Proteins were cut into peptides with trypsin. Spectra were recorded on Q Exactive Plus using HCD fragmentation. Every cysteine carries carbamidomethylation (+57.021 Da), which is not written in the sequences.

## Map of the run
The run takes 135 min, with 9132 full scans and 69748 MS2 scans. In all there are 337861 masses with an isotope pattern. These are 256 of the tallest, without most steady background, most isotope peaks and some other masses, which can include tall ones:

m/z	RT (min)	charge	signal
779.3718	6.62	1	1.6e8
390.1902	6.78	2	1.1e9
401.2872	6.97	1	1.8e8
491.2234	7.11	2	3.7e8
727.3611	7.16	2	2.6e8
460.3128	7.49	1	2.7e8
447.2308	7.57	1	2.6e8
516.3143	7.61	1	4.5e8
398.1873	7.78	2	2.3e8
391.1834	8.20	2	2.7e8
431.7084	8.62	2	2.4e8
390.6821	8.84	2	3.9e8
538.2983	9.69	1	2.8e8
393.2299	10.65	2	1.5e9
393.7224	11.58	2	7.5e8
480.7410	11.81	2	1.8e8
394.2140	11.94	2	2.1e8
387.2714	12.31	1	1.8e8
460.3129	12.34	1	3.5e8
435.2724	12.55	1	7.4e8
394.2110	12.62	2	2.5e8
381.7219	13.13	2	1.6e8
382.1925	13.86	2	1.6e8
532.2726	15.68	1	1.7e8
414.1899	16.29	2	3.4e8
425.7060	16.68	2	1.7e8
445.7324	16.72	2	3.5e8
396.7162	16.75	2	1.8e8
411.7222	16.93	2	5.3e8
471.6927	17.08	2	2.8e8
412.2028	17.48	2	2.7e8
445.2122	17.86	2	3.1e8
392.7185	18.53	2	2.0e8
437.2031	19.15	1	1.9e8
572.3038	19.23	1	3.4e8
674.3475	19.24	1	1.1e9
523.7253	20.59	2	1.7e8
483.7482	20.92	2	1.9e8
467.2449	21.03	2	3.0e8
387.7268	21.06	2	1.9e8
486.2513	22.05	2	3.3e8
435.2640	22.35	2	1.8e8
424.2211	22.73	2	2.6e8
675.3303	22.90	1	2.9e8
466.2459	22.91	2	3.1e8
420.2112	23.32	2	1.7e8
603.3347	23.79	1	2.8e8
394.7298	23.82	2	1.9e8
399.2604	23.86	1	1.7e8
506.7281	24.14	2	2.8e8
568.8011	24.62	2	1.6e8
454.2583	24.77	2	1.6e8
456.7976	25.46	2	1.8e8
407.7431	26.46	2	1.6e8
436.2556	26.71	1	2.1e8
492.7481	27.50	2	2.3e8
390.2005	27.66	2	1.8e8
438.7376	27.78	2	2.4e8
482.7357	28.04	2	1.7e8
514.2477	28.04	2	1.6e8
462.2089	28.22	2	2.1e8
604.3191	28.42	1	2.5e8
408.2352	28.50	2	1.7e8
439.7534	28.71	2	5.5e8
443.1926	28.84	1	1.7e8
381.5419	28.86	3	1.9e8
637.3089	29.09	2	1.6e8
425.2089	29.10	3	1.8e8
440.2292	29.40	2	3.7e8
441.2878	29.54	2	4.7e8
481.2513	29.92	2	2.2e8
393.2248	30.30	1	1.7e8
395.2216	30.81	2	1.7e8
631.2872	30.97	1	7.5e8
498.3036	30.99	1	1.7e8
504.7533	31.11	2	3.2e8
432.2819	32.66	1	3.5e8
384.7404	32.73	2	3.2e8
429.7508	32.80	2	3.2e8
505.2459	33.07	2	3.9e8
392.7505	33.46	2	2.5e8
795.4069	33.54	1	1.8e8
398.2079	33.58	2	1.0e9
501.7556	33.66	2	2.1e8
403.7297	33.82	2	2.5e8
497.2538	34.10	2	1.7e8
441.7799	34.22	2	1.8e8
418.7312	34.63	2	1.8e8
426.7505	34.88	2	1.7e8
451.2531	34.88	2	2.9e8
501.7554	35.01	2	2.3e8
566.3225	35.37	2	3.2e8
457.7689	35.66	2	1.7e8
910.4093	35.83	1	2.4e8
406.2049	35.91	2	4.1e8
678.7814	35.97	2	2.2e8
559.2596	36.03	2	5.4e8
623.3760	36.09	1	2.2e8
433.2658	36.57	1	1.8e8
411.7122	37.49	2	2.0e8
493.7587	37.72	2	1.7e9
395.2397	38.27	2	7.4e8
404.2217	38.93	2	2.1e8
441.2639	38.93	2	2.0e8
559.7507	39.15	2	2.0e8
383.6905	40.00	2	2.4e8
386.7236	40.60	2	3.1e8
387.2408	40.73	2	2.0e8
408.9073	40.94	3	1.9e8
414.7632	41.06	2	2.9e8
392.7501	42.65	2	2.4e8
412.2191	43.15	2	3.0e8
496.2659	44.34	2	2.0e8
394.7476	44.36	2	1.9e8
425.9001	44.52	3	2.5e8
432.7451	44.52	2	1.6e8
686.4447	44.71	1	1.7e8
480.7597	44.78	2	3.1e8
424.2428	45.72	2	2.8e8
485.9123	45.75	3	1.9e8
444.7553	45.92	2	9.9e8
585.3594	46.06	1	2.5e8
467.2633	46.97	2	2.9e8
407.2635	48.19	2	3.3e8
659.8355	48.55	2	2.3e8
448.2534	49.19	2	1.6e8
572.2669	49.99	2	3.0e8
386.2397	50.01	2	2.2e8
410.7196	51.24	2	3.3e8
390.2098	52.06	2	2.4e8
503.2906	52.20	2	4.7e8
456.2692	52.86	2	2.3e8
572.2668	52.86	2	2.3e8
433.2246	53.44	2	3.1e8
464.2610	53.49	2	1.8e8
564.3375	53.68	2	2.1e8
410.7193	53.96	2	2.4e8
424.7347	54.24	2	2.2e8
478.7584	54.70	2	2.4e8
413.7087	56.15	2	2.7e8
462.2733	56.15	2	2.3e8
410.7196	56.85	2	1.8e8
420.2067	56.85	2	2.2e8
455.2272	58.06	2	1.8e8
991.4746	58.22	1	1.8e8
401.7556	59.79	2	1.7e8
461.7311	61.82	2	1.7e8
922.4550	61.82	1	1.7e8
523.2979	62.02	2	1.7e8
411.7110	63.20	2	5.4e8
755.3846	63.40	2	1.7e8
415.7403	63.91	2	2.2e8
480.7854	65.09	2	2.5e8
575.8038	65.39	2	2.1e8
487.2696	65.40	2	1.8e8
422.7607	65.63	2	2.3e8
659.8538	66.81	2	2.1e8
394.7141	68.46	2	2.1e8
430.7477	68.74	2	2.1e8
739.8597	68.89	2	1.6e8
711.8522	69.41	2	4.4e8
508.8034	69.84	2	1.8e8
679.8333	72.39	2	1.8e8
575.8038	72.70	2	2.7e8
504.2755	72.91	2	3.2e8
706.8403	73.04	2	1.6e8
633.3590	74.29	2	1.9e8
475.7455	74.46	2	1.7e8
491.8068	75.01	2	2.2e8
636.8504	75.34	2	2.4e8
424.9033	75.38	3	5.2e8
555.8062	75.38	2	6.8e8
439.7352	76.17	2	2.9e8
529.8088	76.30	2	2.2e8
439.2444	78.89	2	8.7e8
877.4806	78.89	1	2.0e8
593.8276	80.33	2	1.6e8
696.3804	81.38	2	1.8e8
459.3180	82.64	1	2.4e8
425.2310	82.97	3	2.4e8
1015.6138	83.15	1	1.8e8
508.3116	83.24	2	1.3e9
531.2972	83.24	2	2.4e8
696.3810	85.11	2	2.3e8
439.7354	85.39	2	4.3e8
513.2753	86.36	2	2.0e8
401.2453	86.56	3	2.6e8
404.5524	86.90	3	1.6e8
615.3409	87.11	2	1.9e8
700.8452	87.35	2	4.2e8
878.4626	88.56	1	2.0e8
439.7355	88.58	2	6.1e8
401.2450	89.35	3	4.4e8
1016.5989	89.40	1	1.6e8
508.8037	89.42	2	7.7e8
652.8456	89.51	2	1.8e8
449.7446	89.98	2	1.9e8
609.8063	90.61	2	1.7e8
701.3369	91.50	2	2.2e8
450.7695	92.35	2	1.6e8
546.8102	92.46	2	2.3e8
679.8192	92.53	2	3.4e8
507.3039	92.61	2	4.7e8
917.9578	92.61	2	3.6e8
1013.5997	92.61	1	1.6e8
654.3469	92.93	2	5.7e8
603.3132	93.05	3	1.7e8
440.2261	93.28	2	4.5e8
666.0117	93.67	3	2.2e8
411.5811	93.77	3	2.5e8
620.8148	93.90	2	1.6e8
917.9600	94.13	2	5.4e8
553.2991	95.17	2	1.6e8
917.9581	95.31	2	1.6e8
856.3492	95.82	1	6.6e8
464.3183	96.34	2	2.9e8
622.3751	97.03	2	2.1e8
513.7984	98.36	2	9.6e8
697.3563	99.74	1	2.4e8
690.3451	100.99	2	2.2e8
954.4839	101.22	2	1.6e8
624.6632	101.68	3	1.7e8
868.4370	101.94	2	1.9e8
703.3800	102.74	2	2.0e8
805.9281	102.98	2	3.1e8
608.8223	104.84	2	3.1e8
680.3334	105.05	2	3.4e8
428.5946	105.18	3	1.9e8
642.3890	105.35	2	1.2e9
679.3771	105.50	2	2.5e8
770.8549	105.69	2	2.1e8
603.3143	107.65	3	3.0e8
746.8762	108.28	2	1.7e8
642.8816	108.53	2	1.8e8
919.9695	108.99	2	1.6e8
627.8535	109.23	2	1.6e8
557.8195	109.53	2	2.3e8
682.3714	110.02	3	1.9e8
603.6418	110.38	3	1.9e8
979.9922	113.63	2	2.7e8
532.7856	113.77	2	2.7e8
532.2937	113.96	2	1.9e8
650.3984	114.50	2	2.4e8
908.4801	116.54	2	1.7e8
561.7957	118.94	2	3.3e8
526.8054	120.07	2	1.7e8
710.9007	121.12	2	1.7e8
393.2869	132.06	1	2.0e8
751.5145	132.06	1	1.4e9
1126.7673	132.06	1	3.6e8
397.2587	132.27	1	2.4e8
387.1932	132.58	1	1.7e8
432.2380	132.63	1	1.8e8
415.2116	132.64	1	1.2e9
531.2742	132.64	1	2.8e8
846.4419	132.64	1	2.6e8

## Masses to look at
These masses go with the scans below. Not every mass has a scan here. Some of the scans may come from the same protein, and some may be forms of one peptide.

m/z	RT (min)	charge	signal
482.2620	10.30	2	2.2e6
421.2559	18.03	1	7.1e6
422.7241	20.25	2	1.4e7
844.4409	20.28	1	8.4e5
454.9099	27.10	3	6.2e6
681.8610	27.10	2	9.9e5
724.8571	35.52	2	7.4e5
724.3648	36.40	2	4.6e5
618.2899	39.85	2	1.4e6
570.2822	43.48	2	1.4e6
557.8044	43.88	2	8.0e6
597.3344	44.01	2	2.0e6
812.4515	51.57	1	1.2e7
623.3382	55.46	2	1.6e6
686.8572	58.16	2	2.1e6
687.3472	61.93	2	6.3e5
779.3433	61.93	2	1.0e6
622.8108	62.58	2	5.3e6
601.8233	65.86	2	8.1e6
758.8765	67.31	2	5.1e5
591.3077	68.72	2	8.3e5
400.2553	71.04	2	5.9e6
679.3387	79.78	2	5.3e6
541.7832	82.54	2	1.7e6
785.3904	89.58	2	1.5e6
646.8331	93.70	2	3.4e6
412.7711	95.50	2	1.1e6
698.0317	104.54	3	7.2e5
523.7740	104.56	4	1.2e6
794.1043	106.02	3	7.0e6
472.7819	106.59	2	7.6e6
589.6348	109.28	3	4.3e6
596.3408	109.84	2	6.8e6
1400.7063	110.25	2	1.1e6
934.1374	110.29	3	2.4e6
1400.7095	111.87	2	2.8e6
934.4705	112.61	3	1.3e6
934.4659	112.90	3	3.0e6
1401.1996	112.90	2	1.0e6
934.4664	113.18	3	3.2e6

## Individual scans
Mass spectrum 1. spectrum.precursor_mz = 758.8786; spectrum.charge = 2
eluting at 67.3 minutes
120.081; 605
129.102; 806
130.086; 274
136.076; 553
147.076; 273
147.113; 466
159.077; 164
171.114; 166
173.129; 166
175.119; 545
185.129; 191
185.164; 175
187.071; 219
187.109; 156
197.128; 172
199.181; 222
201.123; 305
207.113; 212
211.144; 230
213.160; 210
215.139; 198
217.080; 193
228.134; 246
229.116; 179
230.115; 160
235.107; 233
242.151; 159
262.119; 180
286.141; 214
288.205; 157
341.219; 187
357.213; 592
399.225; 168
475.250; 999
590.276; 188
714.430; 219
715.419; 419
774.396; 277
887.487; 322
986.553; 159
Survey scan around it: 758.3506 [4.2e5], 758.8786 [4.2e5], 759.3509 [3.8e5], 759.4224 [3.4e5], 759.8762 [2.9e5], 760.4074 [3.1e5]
Ions assigned:
147.113 → y1 +K
475.250 → y5
590.276 → y6 +D
774.396 → y8 +AL
887.487 → y9 +L
986.553 → y10 +V
230.115 → b2 +TQ
129.102 → y1-H2O
130.086 → y1-NH3
187.109 → y2-NH3
Shortlist:
* TQGN[+0.9840]Q[+0.9840]VLALDPSSGK, 0.40
* TQ[+0.9840]GN[+0.9840]QVLALDPSSGK, 0.25
* TQ[+0.9840]GNQ[+0.9840]VLALDPSSGK, 0.20

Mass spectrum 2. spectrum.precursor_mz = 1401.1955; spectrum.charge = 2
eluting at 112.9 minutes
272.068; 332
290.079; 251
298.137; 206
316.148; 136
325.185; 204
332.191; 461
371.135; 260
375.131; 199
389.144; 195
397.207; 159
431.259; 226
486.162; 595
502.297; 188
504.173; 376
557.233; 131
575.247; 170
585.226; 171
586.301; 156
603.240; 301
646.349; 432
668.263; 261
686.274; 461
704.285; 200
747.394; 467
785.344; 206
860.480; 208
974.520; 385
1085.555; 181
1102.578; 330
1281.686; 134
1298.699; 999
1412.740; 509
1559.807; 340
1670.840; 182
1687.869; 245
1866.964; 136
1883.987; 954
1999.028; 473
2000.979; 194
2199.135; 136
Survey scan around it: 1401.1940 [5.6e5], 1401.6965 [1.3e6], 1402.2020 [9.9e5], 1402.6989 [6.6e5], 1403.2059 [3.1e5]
Ions assigned:
332.191 → y3 +GQK
431.259 → y4 +V
502.297 → y5 +A
646.349 → y7 +GS
747.394 → y8 +T
860.480 → y9 +L
974.520 → y10 +N
1102.578 → y11 +Q
1298.699 → y13 +PV
1412.740 → y14 +N
1559.807 → y15 +F
1687.869 → y16 +Q
1883.987 → y18 +PV
1999.028 → y19 +D
2199.135 → y21 +TV
290.079 → b2 +EC
389.144 → b3 +V
504.173 → b4 +N[+0.9840]
603.240 → b5 +V
704.285 → b6 +T
1085.555 → y11-NH3
1670.840 → y16-NH3
1866.964 → y18-NH3
272.068 → b2-H2O
371.135 → b3-H2O
486.162 → b4-H2O
585.226 → b5-H2O
686.274 → b6-H2O
785.344 → b7-H2O
575.247 → a5
298.137 → internal N[+0.9840]VT-H2O
316.148 → internal N[+0.9840]VT
325.185 → internal PVQ
375.131 → internal CVN[+0.9840]
Shortlist:
* ECVN[+0.9840]VTVDPVQFNPVQNLTGSAVGQK, 0.99

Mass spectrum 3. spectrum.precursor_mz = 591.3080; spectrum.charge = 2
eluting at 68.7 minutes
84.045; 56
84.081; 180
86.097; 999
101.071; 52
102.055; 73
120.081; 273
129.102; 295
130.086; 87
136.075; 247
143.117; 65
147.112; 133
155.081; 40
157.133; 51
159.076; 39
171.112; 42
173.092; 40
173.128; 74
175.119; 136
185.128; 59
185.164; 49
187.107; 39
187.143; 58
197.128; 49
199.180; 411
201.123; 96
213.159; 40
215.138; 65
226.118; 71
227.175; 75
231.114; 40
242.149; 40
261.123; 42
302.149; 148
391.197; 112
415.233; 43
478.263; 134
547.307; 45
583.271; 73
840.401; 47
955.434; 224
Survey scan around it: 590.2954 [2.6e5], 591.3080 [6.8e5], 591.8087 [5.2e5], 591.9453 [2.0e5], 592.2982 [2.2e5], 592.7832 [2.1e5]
Ions assigned:
147.112 → y1 +K
583.271 → y5
840.401 → y8 +GTV
955.434 → y9 +D
227.175 → b2 +LI
129.102 → y1-H2O
130.086 → y1-NH3
199.180 → a2
159.076 → internal GT
173.128 → internal TV-CO
201.123 → internal TV
84.081 → immonium K-NH3
86.097 → immonium L/I
120.081 → immonium F
Shortlist:
* LIDGTVFDSSK, 0.65

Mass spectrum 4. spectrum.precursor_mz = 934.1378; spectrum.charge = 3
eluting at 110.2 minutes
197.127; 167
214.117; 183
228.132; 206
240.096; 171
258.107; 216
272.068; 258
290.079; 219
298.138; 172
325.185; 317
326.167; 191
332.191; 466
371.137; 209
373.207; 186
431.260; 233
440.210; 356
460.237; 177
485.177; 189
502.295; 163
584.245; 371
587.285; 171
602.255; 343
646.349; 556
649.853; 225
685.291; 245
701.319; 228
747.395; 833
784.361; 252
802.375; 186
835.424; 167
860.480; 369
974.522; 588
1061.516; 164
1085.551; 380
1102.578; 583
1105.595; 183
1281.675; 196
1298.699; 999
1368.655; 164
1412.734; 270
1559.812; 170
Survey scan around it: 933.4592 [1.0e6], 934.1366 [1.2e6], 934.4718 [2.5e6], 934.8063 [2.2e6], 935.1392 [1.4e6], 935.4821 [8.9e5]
Against scan 2, the neutral mass is about 0.98 Da lighter. Shared peaks include that scan's y7, y8, y9, y10, y11, y13, y14 and y15. Moved by the same mass: that scan's b5 to 602.255.
Ions assigned:
332.191 → y3 +GQK
431.260 → y4 +V
502.295 → y5 +A
646.349 → y7 +GS
747.395 → y8 +T
860.480 → y9 +L
974.522 → y10 +N
1102.578 → y11 +Q
1298.699 → y13 +PV
649.853 → y13^2
1412.734 → y14 +N
1559.812 → y15 +F
290.079 → b2 +EC
602.255 → b5 +VNV
802.375 → b7 +TV
1085.551 → y11-NH3
1281.675 → y13-NH3
272.068 → b2-H2O
371.137 → b3-H2O
485.177 → b4-H2O
584.245 → b5-H2O
685.291 → b6-H2O
784.361 → b7-H2O
197.127 → internal PV
214.117 → internal VN
228.132 → internal VQ
325.185 → internal PVQ
440.210 → internal DPVQ
Shortlist:
* ECVNVTVDPVQFNPVQNLTGSAVGQK, 0.99

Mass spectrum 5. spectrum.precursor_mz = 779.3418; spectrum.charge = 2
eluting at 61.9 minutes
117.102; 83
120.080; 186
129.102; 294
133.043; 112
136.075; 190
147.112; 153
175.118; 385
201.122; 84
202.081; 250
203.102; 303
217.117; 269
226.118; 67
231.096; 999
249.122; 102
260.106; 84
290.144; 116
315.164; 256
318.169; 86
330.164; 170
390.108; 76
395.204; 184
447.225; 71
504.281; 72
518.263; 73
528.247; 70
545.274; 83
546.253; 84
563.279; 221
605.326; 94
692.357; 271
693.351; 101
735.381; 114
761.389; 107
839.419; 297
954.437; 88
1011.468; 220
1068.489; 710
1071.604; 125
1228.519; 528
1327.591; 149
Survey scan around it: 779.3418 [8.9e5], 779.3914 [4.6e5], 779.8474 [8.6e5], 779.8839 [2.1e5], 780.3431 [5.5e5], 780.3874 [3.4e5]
Ions assigned:
175.118 → y1 +R
290.144 → y2 +D
605.326 → y5 +TTI
692.357 → y6 +S
839.419 → y7 +F
954.437 → y8 +D
1011.468 → y9 +G
1068.489 → y10 +G
1228.519 → y11 +C
1327.591 → y12 +V
231.096 → b2 +TE
330.164 → b3 +V
203.102 → a2
260.106 → internal VC
390.108 → internal CGGD
120.080 → immonium F
133.043 → immonium C(cam)
Shortlist:
* TEVCGGDFSTTIDR, 0.90

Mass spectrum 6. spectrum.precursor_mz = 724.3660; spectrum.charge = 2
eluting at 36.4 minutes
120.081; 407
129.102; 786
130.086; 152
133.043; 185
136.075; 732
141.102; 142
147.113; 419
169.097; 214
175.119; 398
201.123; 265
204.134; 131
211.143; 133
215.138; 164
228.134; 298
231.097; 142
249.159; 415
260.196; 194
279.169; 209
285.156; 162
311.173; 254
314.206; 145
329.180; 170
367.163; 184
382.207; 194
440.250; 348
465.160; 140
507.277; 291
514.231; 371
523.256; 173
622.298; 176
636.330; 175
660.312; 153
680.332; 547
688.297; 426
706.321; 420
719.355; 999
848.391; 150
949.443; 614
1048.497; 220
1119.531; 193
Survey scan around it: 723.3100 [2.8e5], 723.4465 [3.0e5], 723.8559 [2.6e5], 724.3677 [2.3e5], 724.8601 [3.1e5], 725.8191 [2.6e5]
Ions assigned:
147.113 → y1 +K
507.277 → y5
622.298 → y6 +D
719.355 → y7 +P
848.391 → y8 +E
949.443 → y9 +T
1048.497 → y10 +V
1119.531 → y11 +A
228.134 → b2 +IN
329.180 → b3 +T
129.102 → y1-H2O
130.086 → y1-NH3
311.173 → b3-H2O
382.207 → b4-H2O
Shortlist:
* INTAVTEPDGTTTK, 0.99

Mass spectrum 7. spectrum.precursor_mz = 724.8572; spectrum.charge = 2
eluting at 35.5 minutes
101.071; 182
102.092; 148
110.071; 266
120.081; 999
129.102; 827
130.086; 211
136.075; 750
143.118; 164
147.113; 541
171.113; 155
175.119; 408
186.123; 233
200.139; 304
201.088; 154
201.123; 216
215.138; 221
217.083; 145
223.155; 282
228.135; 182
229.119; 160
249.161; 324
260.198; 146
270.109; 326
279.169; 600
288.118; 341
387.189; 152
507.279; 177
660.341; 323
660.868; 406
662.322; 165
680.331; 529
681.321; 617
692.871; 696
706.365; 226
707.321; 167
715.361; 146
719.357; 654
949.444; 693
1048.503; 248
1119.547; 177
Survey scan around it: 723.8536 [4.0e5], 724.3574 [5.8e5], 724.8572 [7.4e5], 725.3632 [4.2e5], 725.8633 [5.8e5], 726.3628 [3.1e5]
Compared with scan 6, the neutral mass is about 0.98 Da heavier. Recurring here: scan 6's y1, y5, y7, y9, y10 and y11. Moved by the same mass: scan 6's b2 to 229.119.
Ions assigned:
147.113 → y1 +K
507.279 → y5
719.357 → y7 +PD
949.444 → y9 +TE
1048.503 → y10 +V
1119.547 → y11 +A
229.119 → b2 +IN[+0.9840]
129.102 → y1-H2O
130.086 → y1-NH3
201.123 → a2
270.109 → internal PDG
288.118 → internal N[+0.9840]TA
387.189 → internal N[+0.9840]TAV
Shortlist:
* IN[+0.9840]TAVTEPDGTTTK, 0.98

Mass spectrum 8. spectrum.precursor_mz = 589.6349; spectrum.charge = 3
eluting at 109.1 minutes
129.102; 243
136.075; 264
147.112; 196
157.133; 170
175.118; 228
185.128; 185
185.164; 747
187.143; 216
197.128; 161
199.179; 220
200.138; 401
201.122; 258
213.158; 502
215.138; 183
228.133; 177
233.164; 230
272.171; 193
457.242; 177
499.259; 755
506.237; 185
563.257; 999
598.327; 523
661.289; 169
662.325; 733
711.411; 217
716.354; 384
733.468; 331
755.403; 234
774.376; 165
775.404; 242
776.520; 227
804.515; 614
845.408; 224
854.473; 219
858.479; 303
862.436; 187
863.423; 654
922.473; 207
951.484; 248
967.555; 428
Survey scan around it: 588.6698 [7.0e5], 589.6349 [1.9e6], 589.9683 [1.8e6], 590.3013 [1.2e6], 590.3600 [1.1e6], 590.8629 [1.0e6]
Ions assigned:
175.118 → y1 +R
272.171 → y2 +P
506.237 → y4 +SM[+15.9949]
563.257 → y5 +G
662.325 → y6 +V
775.404 → y7 +L
922.473 → y8 +F
661.289 → b7
774.376 → b8 +I
845.408 → b9 +A
499.259 → y5-CH4SO
598.327 → y6-CH4SO
711.411 → y7-CH4SO
858.479 → y8-CH4SO
Shortlist:
* AAFEGANIAFLVGSM[+15.9949]PR, 0.99

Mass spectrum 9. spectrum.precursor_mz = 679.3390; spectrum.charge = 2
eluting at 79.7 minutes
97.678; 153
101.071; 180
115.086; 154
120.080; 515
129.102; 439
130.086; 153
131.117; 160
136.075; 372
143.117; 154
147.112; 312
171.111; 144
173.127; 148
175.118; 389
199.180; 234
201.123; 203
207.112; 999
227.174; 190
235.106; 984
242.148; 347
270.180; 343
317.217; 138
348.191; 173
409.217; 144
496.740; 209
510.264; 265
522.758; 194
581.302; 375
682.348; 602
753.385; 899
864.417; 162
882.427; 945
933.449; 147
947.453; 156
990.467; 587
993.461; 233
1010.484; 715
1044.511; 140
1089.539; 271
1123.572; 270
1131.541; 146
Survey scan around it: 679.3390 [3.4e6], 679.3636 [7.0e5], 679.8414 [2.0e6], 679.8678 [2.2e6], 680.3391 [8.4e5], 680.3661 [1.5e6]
Ions assigned:
175.118 → y1 +R
409.217 → y3 +AY
510.264 → y4 +T
581.302 → y5 +A
682.348 → y6 +T
753.385 → y7 +A
882.427 → y8 +E
1010.484 → y9 +Q
1123.572 → y10 +L
235.106 → b2 +SF
348.191 → b3 +L
864.417 → y8-H2O
993.461 → y9-NH3
496.740 → y9-H2O^2
207.112 → a2
242.148 → internal LQ
101.071 → immonium Q
120.080 → immonium F
136.075 → immonium Y
Shortlist:
* SFLQEATATAYR, 0.99

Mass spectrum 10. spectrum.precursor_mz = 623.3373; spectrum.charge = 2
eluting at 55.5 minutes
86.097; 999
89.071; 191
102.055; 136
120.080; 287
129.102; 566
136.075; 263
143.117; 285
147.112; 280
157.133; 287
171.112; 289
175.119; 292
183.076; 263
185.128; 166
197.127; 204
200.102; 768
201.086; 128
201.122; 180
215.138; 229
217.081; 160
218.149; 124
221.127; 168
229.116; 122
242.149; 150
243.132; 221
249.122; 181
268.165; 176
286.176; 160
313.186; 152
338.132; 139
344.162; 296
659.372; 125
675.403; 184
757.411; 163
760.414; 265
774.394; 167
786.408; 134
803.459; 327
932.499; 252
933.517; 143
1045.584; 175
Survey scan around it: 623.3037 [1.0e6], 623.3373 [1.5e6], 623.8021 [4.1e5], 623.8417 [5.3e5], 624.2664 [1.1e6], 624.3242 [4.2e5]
Ions assigned:
147.112 → y1 +K
218.149 → y2 +A
659.372 → y7
760.414 → y8 +T
171.112 → b2 +VA
129.102 → y1-H2O
201.122 → y2-NH3
143.117 → a2
86.097 → immonium L/I
102.055 → immonium E
Shortlist:
* VASEVTAAALDAK, 0.80

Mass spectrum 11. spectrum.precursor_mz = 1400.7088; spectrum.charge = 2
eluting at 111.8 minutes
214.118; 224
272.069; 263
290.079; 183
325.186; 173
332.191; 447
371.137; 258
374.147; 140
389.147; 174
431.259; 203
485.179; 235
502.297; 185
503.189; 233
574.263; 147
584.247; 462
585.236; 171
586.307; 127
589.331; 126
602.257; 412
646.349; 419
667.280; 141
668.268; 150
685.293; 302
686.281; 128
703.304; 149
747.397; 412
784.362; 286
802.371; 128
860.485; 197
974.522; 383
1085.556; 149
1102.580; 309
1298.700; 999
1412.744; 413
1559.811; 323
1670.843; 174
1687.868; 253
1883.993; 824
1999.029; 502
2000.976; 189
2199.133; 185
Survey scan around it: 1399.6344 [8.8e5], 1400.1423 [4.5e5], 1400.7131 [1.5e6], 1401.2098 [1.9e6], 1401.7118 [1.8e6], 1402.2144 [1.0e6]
Same neutral mass as scan 4, at another charge, but 2 min later. The peaks in common include that scan's y7, y8, y9, y10, y11, y13, y14 and y15.
Ions assigned:
332.191 → y3 +GQK
431.259 → y4 +V
502.297 → y5 +A
589.331 → y6 +S
646.349 → y7 +G
747.397 → y8 +T
860.485 → y9 +L
974.522 → y10 +N
1102.580 → y11 +Q
1298.700 → y13 +PV
1412.744 → y14 +N
1559.811 → y15 +F
1687.868 → y16 +Q
1883.993 → y18 +PV
1999.029 → y19 +D
2199.133 → y21 +TV
290.079 → b2 +EC
389.147 → b3 +V
503.189 → b4 +N
602.257 → b5 +V
703.304 → b6 +T
802.371 → b7 +V
1085.556 → y11-NH3
1670.843 → y16-NH3
272.069 → b2-H2O
371.137 → b3-H2O
485.179 → b4-H2O
584.247 → b5-H2O
585.236 → b5-NH3
685.293 → b6-H2O
686.281 → b6-NH3
784.362 → b7-H2O
574.263 → a5
214.118 → internal VN
325.186 → internal PVQ
374.147 → internal CVN
Shortlist:
* ECVNVTVDPVQFNPVQNLTGSAVGQK, 0.90

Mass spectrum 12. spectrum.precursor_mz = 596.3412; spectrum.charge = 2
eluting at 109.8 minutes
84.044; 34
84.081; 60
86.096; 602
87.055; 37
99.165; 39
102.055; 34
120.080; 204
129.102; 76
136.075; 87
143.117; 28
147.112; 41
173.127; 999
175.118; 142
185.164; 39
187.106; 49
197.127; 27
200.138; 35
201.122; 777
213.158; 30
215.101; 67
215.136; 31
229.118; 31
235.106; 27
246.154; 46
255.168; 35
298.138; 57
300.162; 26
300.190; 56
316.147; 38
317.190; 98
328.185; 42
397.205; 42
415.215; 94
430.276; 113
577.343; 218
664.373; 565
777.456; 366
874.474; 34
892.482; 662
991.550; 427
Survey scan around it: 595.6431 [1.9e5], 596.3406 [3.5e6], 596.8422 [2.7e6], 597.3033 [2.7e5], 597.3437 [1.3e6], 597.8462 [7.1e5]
Ions assigned:
175.118 → y1 +R
246.154 → y2 +A
317.190 → y3 +A
430.276 → y4 +I
577.343 → y5 +F
664.373 → y6 +S
777.456 → y7 +L
892.482 → y8 +D
991.550 → y9 +V
201.122 → b2 +SL
300.190 → b3 +V
415.215 → b4 +D
300.162 → y3-NH3
874.474 → y8-H2O
397.205 → b4-H2O
173.127 → a2
185.164 → internal LV-CO
187.106 → internal VD-CO
213.158 → internal LV
215.101 → internal VD
229.118 → internal DL
235.106 → internal SF
298.138 → internal DLS-H2O
316.147 → internal DLS
328.185 → internal LVD
86.096 → immonium L/I
120.080 → immonium F
Shortlist:
* SLVDLSFIAAR, 0.99

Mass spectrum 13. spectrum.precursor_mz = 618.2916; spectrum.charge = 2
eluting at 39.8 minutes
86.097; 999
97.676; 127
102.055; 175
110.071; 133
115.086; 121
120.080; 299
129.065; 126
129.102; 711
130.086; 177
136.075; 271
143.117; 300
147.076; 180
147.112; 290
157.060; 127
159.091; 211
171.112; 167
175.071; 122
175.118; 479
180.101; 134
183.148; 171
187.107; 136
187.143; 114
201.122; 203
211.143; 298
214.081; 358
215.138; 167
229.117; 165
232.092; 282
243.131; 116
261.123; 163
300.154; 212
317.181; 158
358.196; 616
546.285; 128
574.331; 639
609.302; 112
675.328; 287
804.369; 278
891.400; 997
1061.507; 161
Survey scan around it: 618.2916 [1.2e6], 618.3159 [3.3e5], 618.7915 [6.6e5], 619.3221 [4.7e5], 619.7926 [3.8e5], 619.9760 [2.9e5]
Ions assigned:
175.118 → y1 +R
546.285 → y4 +EIE
675.328 → y5 +E
804.369 → y6 +E
891.400 → y7 +S
1061.507 → y9 +GL
175.071 → b2 +SS
232.092 → b3 +G
157.060 → b2-H2O
214.081 → b3-H2O
147.076 → a2
143.117 → internal GL-CO
171.112 → internal GL
201.122 → internal LS
215.138 → internal EI-CO
243.131 → internal EI
86.097 → immonium L/I
102.055 → immonium E
Shortlist:
* SSGLSEEEIER, 0.99

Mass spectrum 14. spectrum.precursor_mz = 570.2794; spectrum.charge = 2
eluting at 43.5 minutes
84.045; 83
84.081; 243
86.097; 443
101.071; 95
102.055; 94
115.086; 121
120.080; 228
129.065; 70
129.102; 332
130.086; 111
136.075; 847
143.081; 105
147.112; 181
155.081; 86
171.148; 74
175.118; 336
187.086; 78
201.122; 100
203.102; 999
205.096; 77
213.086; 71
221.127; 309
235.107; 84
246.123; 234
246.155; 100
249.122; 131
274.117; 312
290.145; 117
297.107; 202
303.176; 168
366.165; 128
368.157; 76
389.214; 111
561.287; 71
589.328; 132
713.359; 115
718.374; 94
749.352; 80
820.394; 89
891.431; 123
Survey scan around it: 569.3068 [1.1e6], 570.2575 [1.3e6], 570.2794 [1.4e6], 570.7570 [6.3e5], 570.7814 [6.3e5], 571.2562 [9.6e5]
Ions assigned:
175.118 → y1 +R
303.176 → y2 +Q
749.352 → y6
820.394 → y7 +A
891.431 → y8 +A
249.122 → b2 +TF
221.127 → a2
84.045 → immonium Q-NH3
101.071 → immonium Q
120.080 → immonium F
136.075 → immonium Y
Shortlist:
* TFAAAYPDQR, 0.99

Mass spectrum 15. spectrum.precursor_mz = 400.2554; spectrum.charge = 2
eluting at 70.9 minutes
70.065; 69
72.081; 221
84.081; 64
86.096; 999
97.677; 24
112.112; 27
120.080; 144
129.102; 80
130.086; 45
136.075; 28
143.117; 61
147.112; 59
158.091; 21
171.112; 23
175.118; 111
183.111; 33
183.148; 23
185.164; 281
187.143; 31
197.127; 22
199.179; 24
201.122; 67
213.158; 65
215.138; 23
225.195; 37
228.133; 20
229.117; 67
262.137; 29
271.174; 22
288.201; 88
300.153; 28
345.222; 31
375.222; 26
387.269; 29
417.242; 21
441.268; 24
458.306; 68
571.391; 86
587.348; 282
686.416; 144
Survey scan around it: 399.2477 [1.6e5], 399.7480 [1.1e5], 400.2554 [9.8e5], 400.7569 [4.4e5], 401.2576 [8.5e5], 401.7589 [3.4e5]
Ions assigned:
175.118 → y1 +R
288.201 → y2 +L
387.269 → y3 +V
571.391 → y5 +AL
686.416 → y6 +D
229.117 → b2 +LD
300.153 → b3 +A
158.091 → y1-NH3
271.174 → y2-NH3
201.122 → a2
185.164 → internal LV-CO
213.158 → internal LV
72.081 → immonium V
86.096 → immonium L/I
Shortlist:
* LDALVLR, 0.85

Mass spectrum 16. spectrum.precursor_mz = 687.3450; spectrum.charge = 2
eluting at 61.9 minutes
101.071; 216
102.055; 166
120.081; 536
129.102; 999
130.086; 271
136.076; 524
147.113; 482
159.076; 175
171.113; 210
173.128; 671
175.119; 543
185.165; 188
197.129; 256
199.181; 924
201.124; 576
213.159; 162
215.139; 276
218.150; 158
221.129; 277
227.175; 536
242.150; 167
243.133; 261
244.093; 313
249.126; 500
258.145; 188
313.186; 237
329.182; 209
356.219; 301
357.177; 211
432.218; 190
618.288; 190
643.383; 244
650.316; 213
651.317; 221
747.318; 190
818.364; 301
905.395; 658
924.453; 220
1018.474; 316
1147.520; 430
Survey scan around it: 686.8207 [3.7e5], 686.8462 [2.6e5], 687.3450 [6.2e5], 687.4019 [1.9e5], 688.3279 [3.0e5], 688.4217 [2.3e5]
Ions assigned:
175.119 → y1 +R
432.218 → y3 +QQ[+0.9840]
618.288 → y5 +AD
747.318 → y6 +E
818.364 → y7 +A
905.395 → y8 +S
1018.474 → y9 +L
1147.520 → y10 +E
227.175 → b2 +LI
356.219 → b3 +E
924.453 → b9-H2O
199.181 → a2
101.071 → immonium Q
102.055 → immonium E
Shortlist:
* LIELSAEADQQ[+0.9840]R, 0.50
* LIELSAEADQ[+0.9840]QR, 0.35

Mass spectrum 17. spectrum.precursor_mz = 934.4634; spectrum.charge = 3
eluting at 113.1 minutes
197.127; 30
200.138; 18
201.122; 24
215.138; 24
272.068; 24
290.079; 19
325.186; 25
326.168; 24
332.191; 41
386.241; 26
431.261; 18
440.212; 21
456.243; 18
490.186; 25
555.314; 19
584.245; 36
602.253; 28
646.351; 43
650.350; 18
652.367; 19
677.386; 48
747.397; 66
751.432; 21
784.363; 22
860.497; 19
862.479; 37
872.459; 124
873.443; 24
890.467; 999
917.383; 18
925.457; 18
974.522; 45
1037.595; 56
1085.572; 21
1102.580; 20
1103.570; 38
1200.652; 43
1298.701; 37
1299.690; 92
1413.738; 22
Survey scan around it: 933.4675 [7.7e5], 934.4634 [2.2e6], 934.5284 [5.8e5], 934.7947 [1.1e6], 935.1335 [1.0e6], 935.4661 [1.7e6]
The same neutral mass as scan 2, at another charge and at about the same time. A modification may sit on another residue here, which would move the fragments between the two sites. Recurring here: scan 2's b2, y3, y4, y7, y8, y9 and y10.
Ions assigned:
332.191 → y3 +GQK
431.261 → y4 +V
646.351 → y7 +GSA
747.397 → y8 +T
860.497 → y9 +L
974.522 → y10 +N
1103.570 → y11 +Q[+0.9840]
1299.690 → y13 +PV
650.350 → y13^2
1413.738 → y14 +N
290.079 → b2 +EC
602.253 → b5 +VNV
1085.572 → y11-H2O
272.068 → b2-H2O
584.245 → b5-H2O
784.363 → b7-H2O
325.186 → internal PVQ
326.168 → internal PVQ[+0.9840]
440.212 → internal DPVQ
456.243 → internal VQ[+0.9840]NL
Shortlist:
* ECVNVTVDPVQFNPVQ[+0.9840]NLTGSAVGQK, 0.80

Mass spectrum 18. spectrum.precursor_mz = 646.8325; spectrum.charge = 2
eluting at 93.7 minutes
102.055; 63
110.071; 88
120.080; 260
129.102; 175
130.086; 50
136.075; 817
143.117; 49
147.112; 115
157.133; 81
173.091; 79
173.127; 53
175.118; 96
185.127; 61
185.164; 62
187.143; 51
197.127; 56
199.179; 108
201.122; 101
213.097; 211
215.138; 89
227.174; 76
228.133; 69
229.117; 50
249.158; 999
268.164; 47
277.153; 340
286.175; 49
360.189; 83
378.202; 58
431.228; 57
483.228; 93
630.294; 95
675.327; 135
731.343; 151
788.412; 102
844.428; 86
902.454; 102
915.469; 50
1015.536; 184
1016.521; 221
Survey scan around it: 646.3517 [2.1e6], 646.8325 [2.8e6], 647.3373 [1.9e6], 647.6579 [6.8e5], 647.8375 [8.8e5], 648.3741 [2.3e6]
Ions assigned:
213.097 → y2 +HG
483.228 → y5 +GNV
630.294 → y6 +F
731.343 → y7 +T
844.428 → y8 +L
915.469 → y9 +A
1016.521 → y10 +T
277.153 → b2 +YI
378.202 → b3 +T
360.189 → b3-H2O
431.228 → b4-H2O
249.158 → a2
157.133 → internal AL-CO
173.091 → internal TA
185.127 → internal AL
187.143 → internal IT-CO
197.127 → internal IT-H2O
215.138 → internal IT
268.164 → internal ITA-H2O
286.175 → internal ITA
110.071 → immonium H
120.080 → immonium F
136.075 → immonium Y
Shortlist:
* YITALTFGNVHG, 0.99

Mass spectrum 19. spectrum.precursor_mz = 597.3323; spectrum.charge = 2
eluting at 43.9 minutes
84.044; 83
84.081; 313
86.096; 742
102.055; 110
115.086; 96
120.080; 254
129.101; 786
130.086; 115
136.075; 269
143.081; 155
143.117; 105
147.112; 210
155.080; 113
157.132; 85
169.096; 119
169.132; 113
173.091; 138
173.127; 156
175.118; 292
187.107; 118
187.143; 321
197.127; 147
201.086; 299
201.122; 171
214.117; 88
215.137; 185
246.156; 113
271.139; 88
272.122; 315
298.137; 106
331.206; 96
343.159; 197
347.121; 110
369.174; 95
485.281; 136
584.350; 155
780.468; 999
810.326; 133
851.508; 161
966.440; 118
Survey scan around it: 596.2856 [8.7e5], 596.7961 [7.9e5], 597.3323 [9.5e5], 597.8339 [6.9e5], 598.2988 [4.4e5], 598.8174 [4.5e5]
Ions assigned:
175.118 → y1 +R
246.156 → y2 +A
485.281 → y5 +AAP
584.350 → y6 +V
780.468 → y8 +PV
851.508 → y9 +A
201.086 → b2 +AE
272.122 → b3 +A
343.159 → b4 +A
173.091 → a2
214.117 → internal AAA
84.044 → immonium E-H2O
102.055 → immonium E
Shortlist:
* AEAAAPVVAAPAR, 0.90

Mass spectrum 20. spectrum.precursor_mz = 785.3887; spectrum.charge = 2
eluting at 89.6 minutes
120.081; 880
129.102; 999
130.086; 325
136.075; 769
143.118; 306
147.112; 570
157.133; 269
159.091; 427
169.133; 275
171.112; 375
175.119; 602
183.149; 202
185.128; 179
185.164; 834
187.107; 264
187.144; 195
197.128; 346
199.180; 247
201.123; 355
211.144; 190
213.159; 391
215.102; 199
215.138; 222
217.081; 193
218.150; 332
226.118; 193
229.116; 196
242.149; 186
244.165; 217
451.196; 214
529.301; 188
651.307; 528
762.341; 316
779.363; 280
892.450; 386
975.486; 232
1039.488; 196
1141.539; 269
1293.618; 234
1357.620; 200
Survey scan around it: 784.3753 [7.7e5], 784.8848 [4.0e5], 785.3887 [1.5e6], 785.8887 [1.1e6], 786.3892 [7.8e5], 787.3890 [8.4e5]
Ions assigned:
147.112 → y1 +K
218.150 → y2 +A
651.307 → y7
779.363 → y8 +Q
892.450 → y9 +I
1039.488 → y10 +M[+15.9949]
1357.620 → y13 +GNF
213.159 → b2 +VI
129.102 → y1-H2O
130.086 → y1-NH3
201.123 → y2-NH3
762.341 → y8-NH3
975.486 → y10-CH4SO
1293.618 → y13-CH4SO
185.164 → a2
143.118 → internal IG-CO
171.112 → internal IG
242.149 → internal IQ
120.081 → immonium F
Shortlist:
* VIGNFM[+15.9949]IQGGGFDAK, 0.99

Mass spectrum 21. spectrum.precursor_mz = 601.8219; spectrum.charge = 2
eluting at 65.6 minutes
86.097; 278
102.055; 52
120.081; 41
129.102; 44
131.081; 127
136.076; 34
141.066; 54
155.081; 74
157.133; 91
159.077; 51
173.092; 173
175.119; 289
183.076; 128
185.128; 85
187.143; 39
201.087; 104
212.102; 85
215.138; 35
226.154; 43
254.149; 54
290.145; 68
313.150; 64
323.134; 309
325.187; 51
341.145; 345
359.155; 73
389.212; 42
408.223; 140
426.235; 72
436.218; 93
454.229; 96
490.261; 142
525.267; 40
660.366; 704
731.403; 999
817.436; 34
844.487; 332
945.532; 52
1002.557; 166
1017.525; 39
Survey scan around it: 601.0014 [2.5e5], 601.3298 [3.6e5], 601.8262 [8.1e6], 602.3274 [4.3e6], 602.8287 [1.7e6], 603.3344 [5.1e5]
Ions assigned:
175.119 → y1 +R
290.145 → y2 +D
389.212 → y3 +V
490.261 → y4 +T
660.366 → y6 +GL
731.403 → y7 +A
844.487 → y8 +I
945.532 → y9 +T
1002.557 → y10 +G
201.087 → b2 +EA
359.155 → b4 +GT
183.076 → b2-H2O
341.145 → b4-H2O
454.229 → b5-H2O
525.267 → b6-H2O
102.055 → a1
173.092 → a2
131.081 → internal GT-CO
141.066 → internal GT-H2O
157.133 → internal IA-CO
159.077 → internal GT
185.128 → internal IA
187.143 → internal TI-CO
215.138 → internal TI
86.097 → immonium L/I
Shortlist:
* EAGTIAGLTVDR, 0.99

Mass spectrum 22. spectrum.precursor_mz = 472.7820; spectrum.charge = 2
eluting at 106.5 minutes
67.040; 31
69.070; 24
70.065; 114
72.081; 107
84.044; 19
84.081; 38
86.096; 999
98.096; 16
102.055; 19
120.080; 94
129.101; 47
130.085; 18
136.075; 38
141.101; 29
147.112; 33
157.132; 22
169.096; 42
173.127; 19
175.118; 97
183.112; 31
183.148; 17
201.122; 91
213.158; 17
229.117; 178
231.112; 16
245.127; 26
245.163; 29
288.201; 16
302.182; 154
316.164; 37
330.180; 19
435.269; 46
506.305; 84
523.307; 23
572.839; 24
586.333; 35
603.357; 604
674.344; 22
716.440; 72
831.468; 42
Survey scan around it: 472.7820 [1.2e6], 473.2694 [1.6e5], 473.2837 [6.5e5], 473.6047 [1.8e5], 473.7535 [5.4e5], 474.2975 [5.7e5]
Ions assigned:
175.118 → y1 +R
288.201 → y2 +L
435.269 → y3 +F
506.305 → y4 +A
603.357 → y5 +P
302.182 → y5^2
716.440 → y6 +I
831.468 → y7 +D
229.117 → b2 +LD
586.333 → y5-NH3
201.122 → a2
141.101 → internal PA-CO
169.096 → internal PA
316.164 → internal PAF
70.065 → immonium P
86.096 → immonium L/I
120.080 → immonium F
Shortlist:
* LDIPAFLR, 0.99

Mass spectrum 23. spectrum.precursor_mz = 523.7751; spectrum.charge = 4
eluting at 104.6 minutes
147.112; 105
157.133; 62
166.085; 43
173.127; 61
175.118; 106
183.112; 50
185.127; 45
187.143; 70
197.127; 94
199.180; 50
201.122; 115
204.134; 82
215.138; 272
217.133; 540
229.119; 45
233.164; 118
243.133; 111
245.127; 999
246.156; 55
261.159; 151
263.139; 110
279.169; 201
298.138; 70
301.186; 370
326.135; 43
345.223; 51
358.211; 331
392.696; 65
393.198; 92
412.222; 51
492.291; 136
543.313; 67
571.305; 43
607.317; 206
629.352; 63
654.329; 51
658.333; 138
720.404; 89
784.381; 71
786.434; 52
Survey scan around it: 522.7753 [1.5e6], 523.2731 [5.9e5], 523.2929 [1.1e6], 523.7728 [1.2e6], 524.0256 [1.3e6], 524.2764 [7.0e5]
Ions assigned:
147.112 → y1 +K
204.134 → y2 +G
301.186 → y3 +P
543.313 → y5 +LE
658.333 → y6 +D
786.434 → y7 +K
243.133 → b2 +LE
412.222 → y4-H2O
654.329 → y11-NH3^2
215.138 → a2
Shortlist:
* LEIQHFFEVYKDLEPGK, 0.90

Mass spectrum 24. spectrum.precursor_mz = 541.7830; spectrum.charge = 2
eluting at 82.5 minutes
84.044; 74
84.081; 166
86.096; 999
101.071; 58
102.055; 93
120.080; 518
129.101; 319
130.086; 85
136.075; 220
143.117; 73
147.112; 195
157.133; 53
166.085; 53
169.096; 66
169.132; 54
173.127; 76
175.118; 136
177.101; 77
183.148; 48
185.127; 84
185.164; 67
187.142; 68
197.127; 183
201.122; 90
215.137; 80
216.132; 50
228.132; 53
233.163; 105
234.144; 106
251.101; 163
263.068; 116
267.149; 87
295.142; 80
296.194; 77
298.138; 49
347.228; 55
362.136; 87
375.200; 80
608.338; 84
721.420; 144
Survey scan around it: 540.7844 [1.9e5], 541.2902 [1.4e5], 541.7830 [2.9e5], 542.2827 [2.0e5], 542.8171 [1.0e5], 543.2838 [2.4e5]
Ions assigned:
147.112 → y1 +K
234.144 → y2 +S
347.228 → y3 +I
608.338 → y5 +NF
721.420 → y6 +I
263.068 → b2 +M[+15.9949]D
362.136 → b3 +V
129.101 → y1-H2O
130.086 → y1-NH3
216.132 → y2-H2O
298.138 → b3-CH4SO
173.127 → internal IS-CO
201.122 → internal IS
228.132 → internal IN
375.200 → internal INF
84.081 → immonium K-NH3
86.096 → immonium L/I
120.080 → immonium F
Shortlist:
* M[+15.9949]DVINFISK, 0.99

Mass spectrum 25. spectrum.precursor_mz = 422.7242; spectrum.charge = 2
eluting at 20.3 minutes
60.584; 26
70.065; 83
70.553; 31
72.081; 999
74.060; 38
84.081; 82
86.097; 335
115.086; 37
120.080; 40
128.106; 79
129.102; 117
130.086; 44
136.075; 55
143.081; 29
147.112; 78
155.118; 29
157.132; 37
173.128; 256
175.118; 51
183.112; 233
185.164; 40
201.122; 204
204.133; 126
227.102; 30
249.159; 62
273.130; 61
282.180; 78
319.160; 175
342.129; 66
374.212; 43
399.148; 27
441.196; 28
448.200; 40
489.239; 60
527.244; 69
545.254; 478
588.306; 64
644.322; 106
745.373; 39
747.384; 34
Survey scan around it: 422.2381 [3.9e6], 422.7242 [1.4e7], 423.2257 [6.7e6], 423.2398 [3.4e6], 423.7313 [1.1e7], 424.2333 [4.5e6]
Ions assigned:
147.112 → y1 +K
204.133 → y2 +G
319.160 → y3 +N[+0.9840]
448.200 → y4 +E
545.254 → y5 +P
273.130 → y5^2
644.322 → y6 +V
745.373 → y7 +T
201.122 → b2 +VT
129.102 → y1-H2O
130.086 → y1-NH3
527.244 → y5-H2O
183.112 → b2-H2O
282.180 → b3-H2O
173.128 → a2
227.102 → internal PE
342.129 → internal PEN[+0.9840]
399.148 → internal PEN[+0.9840]G
441.196 → internal VPEN[+0.9840]
70.065 → immonium P
72.081 → immonium V
74.060 → immonium T
84.081 → immonium K-NH3
Shortlist:
* VTVPEN[+0.9840]GK, 0.99

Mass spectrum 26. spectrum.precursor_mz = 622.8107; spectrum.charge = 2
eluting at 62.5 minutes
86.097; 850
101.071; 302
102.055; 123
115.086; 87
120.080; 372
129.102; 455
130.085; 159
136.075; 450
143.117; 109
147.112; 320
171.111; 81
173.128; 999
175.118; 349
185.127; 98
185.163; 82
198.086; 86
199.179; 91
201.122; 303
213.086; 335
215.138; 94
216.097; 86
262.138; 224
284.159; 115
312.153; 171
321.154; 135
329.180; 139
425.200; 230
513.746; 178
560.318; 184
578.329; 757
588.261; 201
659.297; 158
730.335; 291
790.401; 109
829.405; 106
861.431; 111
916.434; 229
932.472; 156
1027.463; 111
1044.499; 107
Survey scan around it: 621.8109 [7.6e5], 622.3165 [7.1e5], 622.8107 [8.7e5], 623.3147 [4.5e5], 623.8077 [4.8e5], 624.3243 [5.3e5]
Ions assigned:
147.112 → y1 +K
262.138 → y2 +D
425.200 → y3 +Y
588.261 → y4 +Y
659.297 → y5 +A
730.335 → y6 +A
829.405 → y7 +V
916.434 → y8 +S
1044.499 → y9 +Q
201.122 → b2 +SI
329.180 → b3 +Q
129.102 → y1-H2O
130.085 → y1-NH3
1027.463 → y9-NH3
513.746 → y9-H2O^2
312.153 → b3-NH3
173.128 → a2
143.117 → internal VA-CO
171.111 → internal VA
198.086 → internal QS-H2O
216.097 → internal QS
86.097 → immonium L/I
101.071 → immonium Q
136.075 → immonium Y
Shortlist:
* SIQSVAAYYDK, 0.99

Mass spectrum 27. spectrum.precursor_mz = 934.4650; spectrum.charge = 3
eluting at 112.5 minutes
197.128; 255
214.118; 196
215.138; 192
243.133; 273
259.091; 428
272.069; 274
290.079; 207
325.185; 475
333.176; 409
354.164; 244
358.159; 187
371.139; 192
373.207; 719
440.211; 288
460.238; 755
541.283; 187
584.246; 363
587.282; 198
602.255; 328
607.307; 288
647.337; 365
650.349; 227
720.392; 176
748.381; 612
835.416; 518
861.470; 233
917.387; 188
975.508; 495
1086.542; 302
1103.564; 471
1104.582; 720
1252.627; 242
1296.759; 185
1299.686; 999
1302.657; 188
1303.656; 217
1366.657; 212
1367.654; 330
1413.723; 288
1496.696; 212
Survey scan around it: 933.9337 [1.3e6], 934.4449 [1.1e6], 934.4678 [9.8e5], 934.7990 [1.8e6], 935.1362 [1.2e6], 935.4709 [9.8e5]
Relative to scan 11, this peptide measures about 0.97 Da heavier. The peaks in common include that scan's b2 and b5. Shifted by that mass: that scan's y8 to 748.381, y9 to 861.470, y10 to 975.508, y11 to 1103.564, y13 to 1299.686.
Ions assigned:
333.176 → y3 +GQ[+0.9840]K
647.337 → y7
748.381 → y8 +T
861.470 → y9 +L
975.508 → y10 +N
1103.564 → y11 +Q
1299.686 → y13 +PV
650.349 → y13^2
1413.723 → y14 +N
290.079 → b2 +EC
602.255 → b5 +VNV
917.387 → b8 +TVD
1086.542 → y11-NH3
272.069 → b2-H2O
371.139 → b3-H2O
584.246 → b5-H2O
197.128 → internal PV
214.118 → internal VN
215.138 → internal LT
325.185 → internal PVQ
440.211 → internal DPVQ
Shortlist:
* ECVNVTVDPVQFNPVQNLTGSAVGQ[+0.9840]K, 0.90

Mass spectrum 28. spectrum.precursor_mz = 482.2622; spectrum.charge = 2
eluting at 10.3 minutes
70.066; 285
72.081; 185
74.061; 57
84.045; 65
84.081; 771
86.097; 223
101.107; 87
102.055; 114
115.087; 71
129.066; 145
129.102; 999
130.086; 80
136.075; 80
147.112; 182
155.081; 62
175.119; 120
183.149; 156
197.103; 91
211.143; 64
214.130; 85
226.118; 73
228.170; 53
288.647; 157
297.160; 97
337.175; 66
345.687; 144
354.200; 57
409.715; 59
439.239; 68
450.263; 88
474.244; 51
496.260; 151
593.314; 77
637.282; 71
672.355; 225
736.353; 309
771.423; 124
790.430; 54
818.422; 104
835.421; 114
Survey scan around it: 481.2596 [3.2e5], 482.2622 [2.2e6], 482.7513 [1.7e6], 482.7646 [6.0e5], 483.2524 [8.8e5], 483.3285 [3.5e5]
Ions assigned:
147.112 → y1 +K
637.282 → y5
736.353 → y6 +V
835.421 → y7 +V
228.170 → b2 +KV
129.102 → y1-H2O
130.086 → y1-NH3
672.355 → y6-CH4SO
771.423 → y7-CH4SO
211.143 → b2-NH3
101.107 → a1
450.263 → prec-CH4SO^2
72.081 → immonium V
84.045 → immonium E-H2O
84.081 → immonium K-NH3
102.055 → immonium E
Shortlist:
* KVVEDM[+15.9949]VK, 0.99

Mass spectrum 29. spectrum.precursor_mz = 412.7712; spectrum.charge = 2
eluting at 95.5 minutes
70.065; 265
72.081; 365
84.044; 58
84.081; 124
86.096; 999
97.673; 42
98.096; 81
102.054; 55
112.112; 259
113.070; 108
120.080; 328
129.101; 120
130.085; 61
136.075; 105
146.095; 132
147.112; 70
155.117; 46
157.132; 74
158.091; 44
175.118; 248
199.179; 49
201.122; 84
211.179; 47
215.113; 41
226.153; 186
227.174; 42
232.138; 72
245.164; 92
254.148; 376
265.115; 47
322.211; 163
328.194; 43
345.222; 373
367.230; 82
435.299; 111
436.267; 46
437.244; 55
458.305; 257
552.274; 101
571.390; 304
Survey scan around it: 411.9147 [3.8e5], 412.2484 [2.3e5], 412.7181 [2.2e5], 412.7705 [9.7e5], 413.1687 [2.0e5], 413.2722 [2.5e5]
Ions assigned:
175.118 → y1 +R
232.138 → y2 +G
345.222 → y3 +I
458.305 → y4 +I
571.390 → y5 +L
254.148 → b2 +[+26.0157]-IN
367.230 → b3 +L
158.091 → y1-NH3
215.113 → y2-NH3
328.194 → y3-NH3
112.112 → a1
226.153 → a2
199.179 → internal LI-CO
227.174 → internal LI
86.096 → immonium L/I
Shortlist:
* [+26.0157]-INLIIGR, 0.90

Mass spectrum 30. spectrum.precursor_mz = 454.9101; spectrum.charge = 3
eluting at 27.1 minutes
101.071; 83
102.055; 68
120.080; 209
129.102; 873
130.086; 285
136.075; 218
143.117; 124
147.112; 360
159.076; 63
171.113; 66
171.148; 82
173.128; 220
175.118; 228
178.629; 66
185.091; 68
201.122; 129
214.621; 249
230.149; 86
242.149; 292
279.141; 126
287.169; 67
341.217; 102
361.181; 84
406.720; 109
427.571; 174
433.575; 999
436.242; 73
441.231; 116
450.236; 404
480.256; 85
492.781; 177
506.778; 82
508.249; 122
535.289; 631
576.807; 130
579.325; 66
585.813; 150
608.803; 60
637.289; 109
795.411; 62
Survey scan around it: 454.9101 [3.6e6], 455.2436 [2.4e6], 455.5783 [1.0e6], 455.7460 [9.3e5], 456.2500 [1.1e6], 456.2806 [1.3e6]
Ions assigned:
147.112 → y1 +K
214.621 → b3^2 +RRN[+0.9840]
279.141 → b4^2 +E
406.720 → b7^2 +LAA
450.236 → b8^2 +S
506.778 → b9^2 +I
535.289 → b10^2 +G
608.803 → b11^2 +M[+15.9949]
129.102 → y1-H2O
130.086 → y1-NH3
230.149 → y2-CH4SO
287.169 → y3-CH4SO
795.411 → b7-NH3
441.231 → b8-H2O^2
433.575 → prec-CH4SO^3
102.055 → immonium E
Shortlist:
* RRN[+0.9840]ELAASIGM[+15.9949]K, 0.90

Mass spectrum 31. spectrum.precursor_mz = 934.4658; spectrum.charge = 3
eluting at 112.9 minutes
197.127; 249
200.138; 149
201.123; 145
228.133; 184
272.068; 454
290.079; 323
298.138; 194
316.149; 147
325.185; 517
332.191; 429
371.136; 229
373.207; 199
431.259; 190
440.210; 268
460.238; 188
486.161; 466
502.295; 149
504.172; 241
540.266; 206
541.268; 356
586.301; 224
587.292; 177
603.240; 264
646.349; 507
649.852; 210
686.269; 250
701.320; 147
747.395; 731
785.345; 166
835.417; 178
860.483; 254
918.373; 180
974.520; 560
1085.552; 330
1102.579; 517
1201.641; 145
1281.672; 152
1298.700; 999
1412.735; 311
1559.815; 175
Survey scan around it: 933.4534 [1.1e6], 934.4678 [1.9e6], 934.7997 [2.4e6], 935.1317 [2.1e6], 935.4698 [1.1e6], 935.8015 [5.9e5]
The same neutral mass as scan 2, in a different charge state and at about the same time. Shared peaks include scan 2's y7, y8, y9, y10, y11, y13, y14 and y15.
Ions assigned:
332.191 → y3 +GQK
431.259 → y4 +V
502.295 → y5 +A
646.349 → y7 +GS
747.395 → y8 +T
860.483 → y9 +L
974.520 → y10 +N
1102.579 → y11 +Q
1201.641 → y12 +V
1298.700 → y13 +P
649.852 → y13^2
1412.735 → y14 +N
1559.815 → y15 +F
290.079 → b2 +EC
504.172 → b4 +VN[+0.9840]
603.240 → b5 +V
1085.552 → y11-NH3
1281.672 → y13-NH3
272.068 → b2-H2O
371.136 → b3-H2O
486.161 → b4-H2O
785.345 → b7-H2O
197.127 → internal PV
200.138 → internal VQ-CO
201.123 → internal VT
228.133 → internal VQ
298.138 → internal N[+0.9840]VT-H2O
316.149 → internal N[+0.9840]VT
325.185 → internal PVQ
440.210 → internal DPVQ
Shortlist:
* ECVN[+0.9840]VTVDPVQFNPVQNLTGSAVGQK, 0.99

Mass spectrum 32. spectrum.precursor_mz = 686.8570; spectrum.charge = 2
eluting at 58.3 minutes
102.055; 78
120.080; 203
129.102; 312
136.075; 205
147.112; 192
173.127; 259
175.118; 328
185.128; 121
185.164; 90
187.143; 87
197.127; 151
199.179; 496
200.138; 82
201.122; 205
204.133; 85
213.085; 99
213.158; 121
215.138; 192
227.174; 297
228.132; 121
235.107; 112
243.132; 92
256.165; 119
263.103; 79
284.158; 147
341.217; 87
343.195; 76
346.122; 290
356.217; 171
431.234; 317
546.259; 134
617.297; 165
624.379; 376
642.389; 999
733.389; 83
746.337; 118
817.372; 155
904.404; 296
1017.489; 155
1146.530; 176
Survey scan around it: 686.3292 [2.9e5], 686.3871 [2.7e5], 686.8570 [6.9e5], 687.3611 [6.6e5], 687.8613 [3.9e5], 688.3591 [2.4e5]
Ions assigned:
175.118 → y1 +R
431.234 → y3 +QQ
546.259 → y4 +D
617.297 → y5 +A
746.337 → y6 +E
817.372 → y7 +A
904.404 → y8 +S
1017.489 → y9 +L
1146.530 → y10 +E
227.174 → b2 +LI
356.217 → b3 +E
199.179 → a2
102.055 → immonium E
Shortlist:
* LIELSAEADQQR, 0.99

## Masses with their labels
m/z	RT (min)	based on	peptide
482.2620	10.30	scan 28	KVVEDM[+15.9949]VK
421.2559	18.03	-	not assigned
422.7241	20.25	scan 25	VTVPEN[+0.9840]GK
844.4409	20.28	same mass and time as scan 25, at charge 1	VTVPEN[+0.9840]GK
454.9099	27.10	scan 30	RRN[+0.9840]ELAASIGM[+15.9949]K
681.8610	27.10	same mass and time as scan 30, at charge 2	RRN[+0.9840]ELAASIGM[+15.9949]K
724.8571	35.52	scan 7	IN[+0.9840]TAVTEPDGTTTK
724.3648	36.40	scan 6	INTAVTEPDGTTTK
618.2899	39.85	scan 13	SSGLSEEEIER
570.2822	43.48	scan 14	TFAAAYPDQR
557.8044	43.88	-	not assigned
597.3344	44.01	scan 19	AEAAAPVVAAPAR
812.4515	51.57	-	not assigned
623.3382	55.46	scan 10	VASEVTAAALDAK (uncertain)
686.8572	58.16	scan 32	LIELSAEADQQR
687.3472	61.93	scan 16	LIELSAEADQQ[+0.9840]R (site uncertain)
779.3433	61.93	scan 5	TEVCGGDFSTTIDR
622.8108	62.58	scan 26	SIQSVAAYYDK
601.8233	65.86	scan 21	EAGTIAGLTVDR
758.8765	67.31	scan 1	TQGN[+0.9840]Q[+0.9840]VLALDPSSGK (site uncertain)
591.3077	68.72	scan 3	LIDGTVFDSSK (uncertain)
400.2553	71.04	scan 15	LDALVLR
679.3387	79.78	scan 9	SFLQEATATAYR
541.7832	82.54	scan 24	M[+15.9949]DVINFISK
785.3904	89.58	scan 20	VIGNFM[+15.9949]IQGGGFDAK
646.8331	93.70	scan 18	YITALTFGNVHG
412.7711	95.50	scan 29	[+26.0157]-INLIIGR
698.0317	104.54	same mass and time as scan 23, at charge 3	LEIQHFFEVYKDLEPGK
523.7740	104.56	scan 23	LEIQHFFEVYKDLEPGK
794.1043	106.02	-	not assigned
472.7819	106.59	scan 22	LDIPAFLR
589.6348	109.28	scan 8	AAFEGANIAFLVGSM[+15.9949]PR
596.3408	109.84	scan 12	SLVDLSFIAAR
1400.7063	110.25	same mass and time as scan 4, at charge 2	ECVNVTVDPVQFNPVQNLTGSAVGQK
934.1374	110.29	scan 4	ECVNVTVDPVQFNPVQNLTGSAVGQK
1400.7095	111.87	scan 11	ECVNVTVDPVQFNPVQNLTGSAVGQK
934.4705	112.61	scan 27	ECVNVTVDPVQFNPVQNLTGSAVGQ[+0.9840]K
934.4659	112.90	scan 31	ECVN[+0.9840]VTVDPVQFNPVQNLTGSAVGQK
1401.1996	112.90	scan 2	ECVN[+0.9840]VTVDPVQFNPVQNLTGSAVGQK
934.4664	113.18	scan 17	ECVNVTVDPVQFNPVQ[+0.9840]NLTGSAVGQK (uncertain)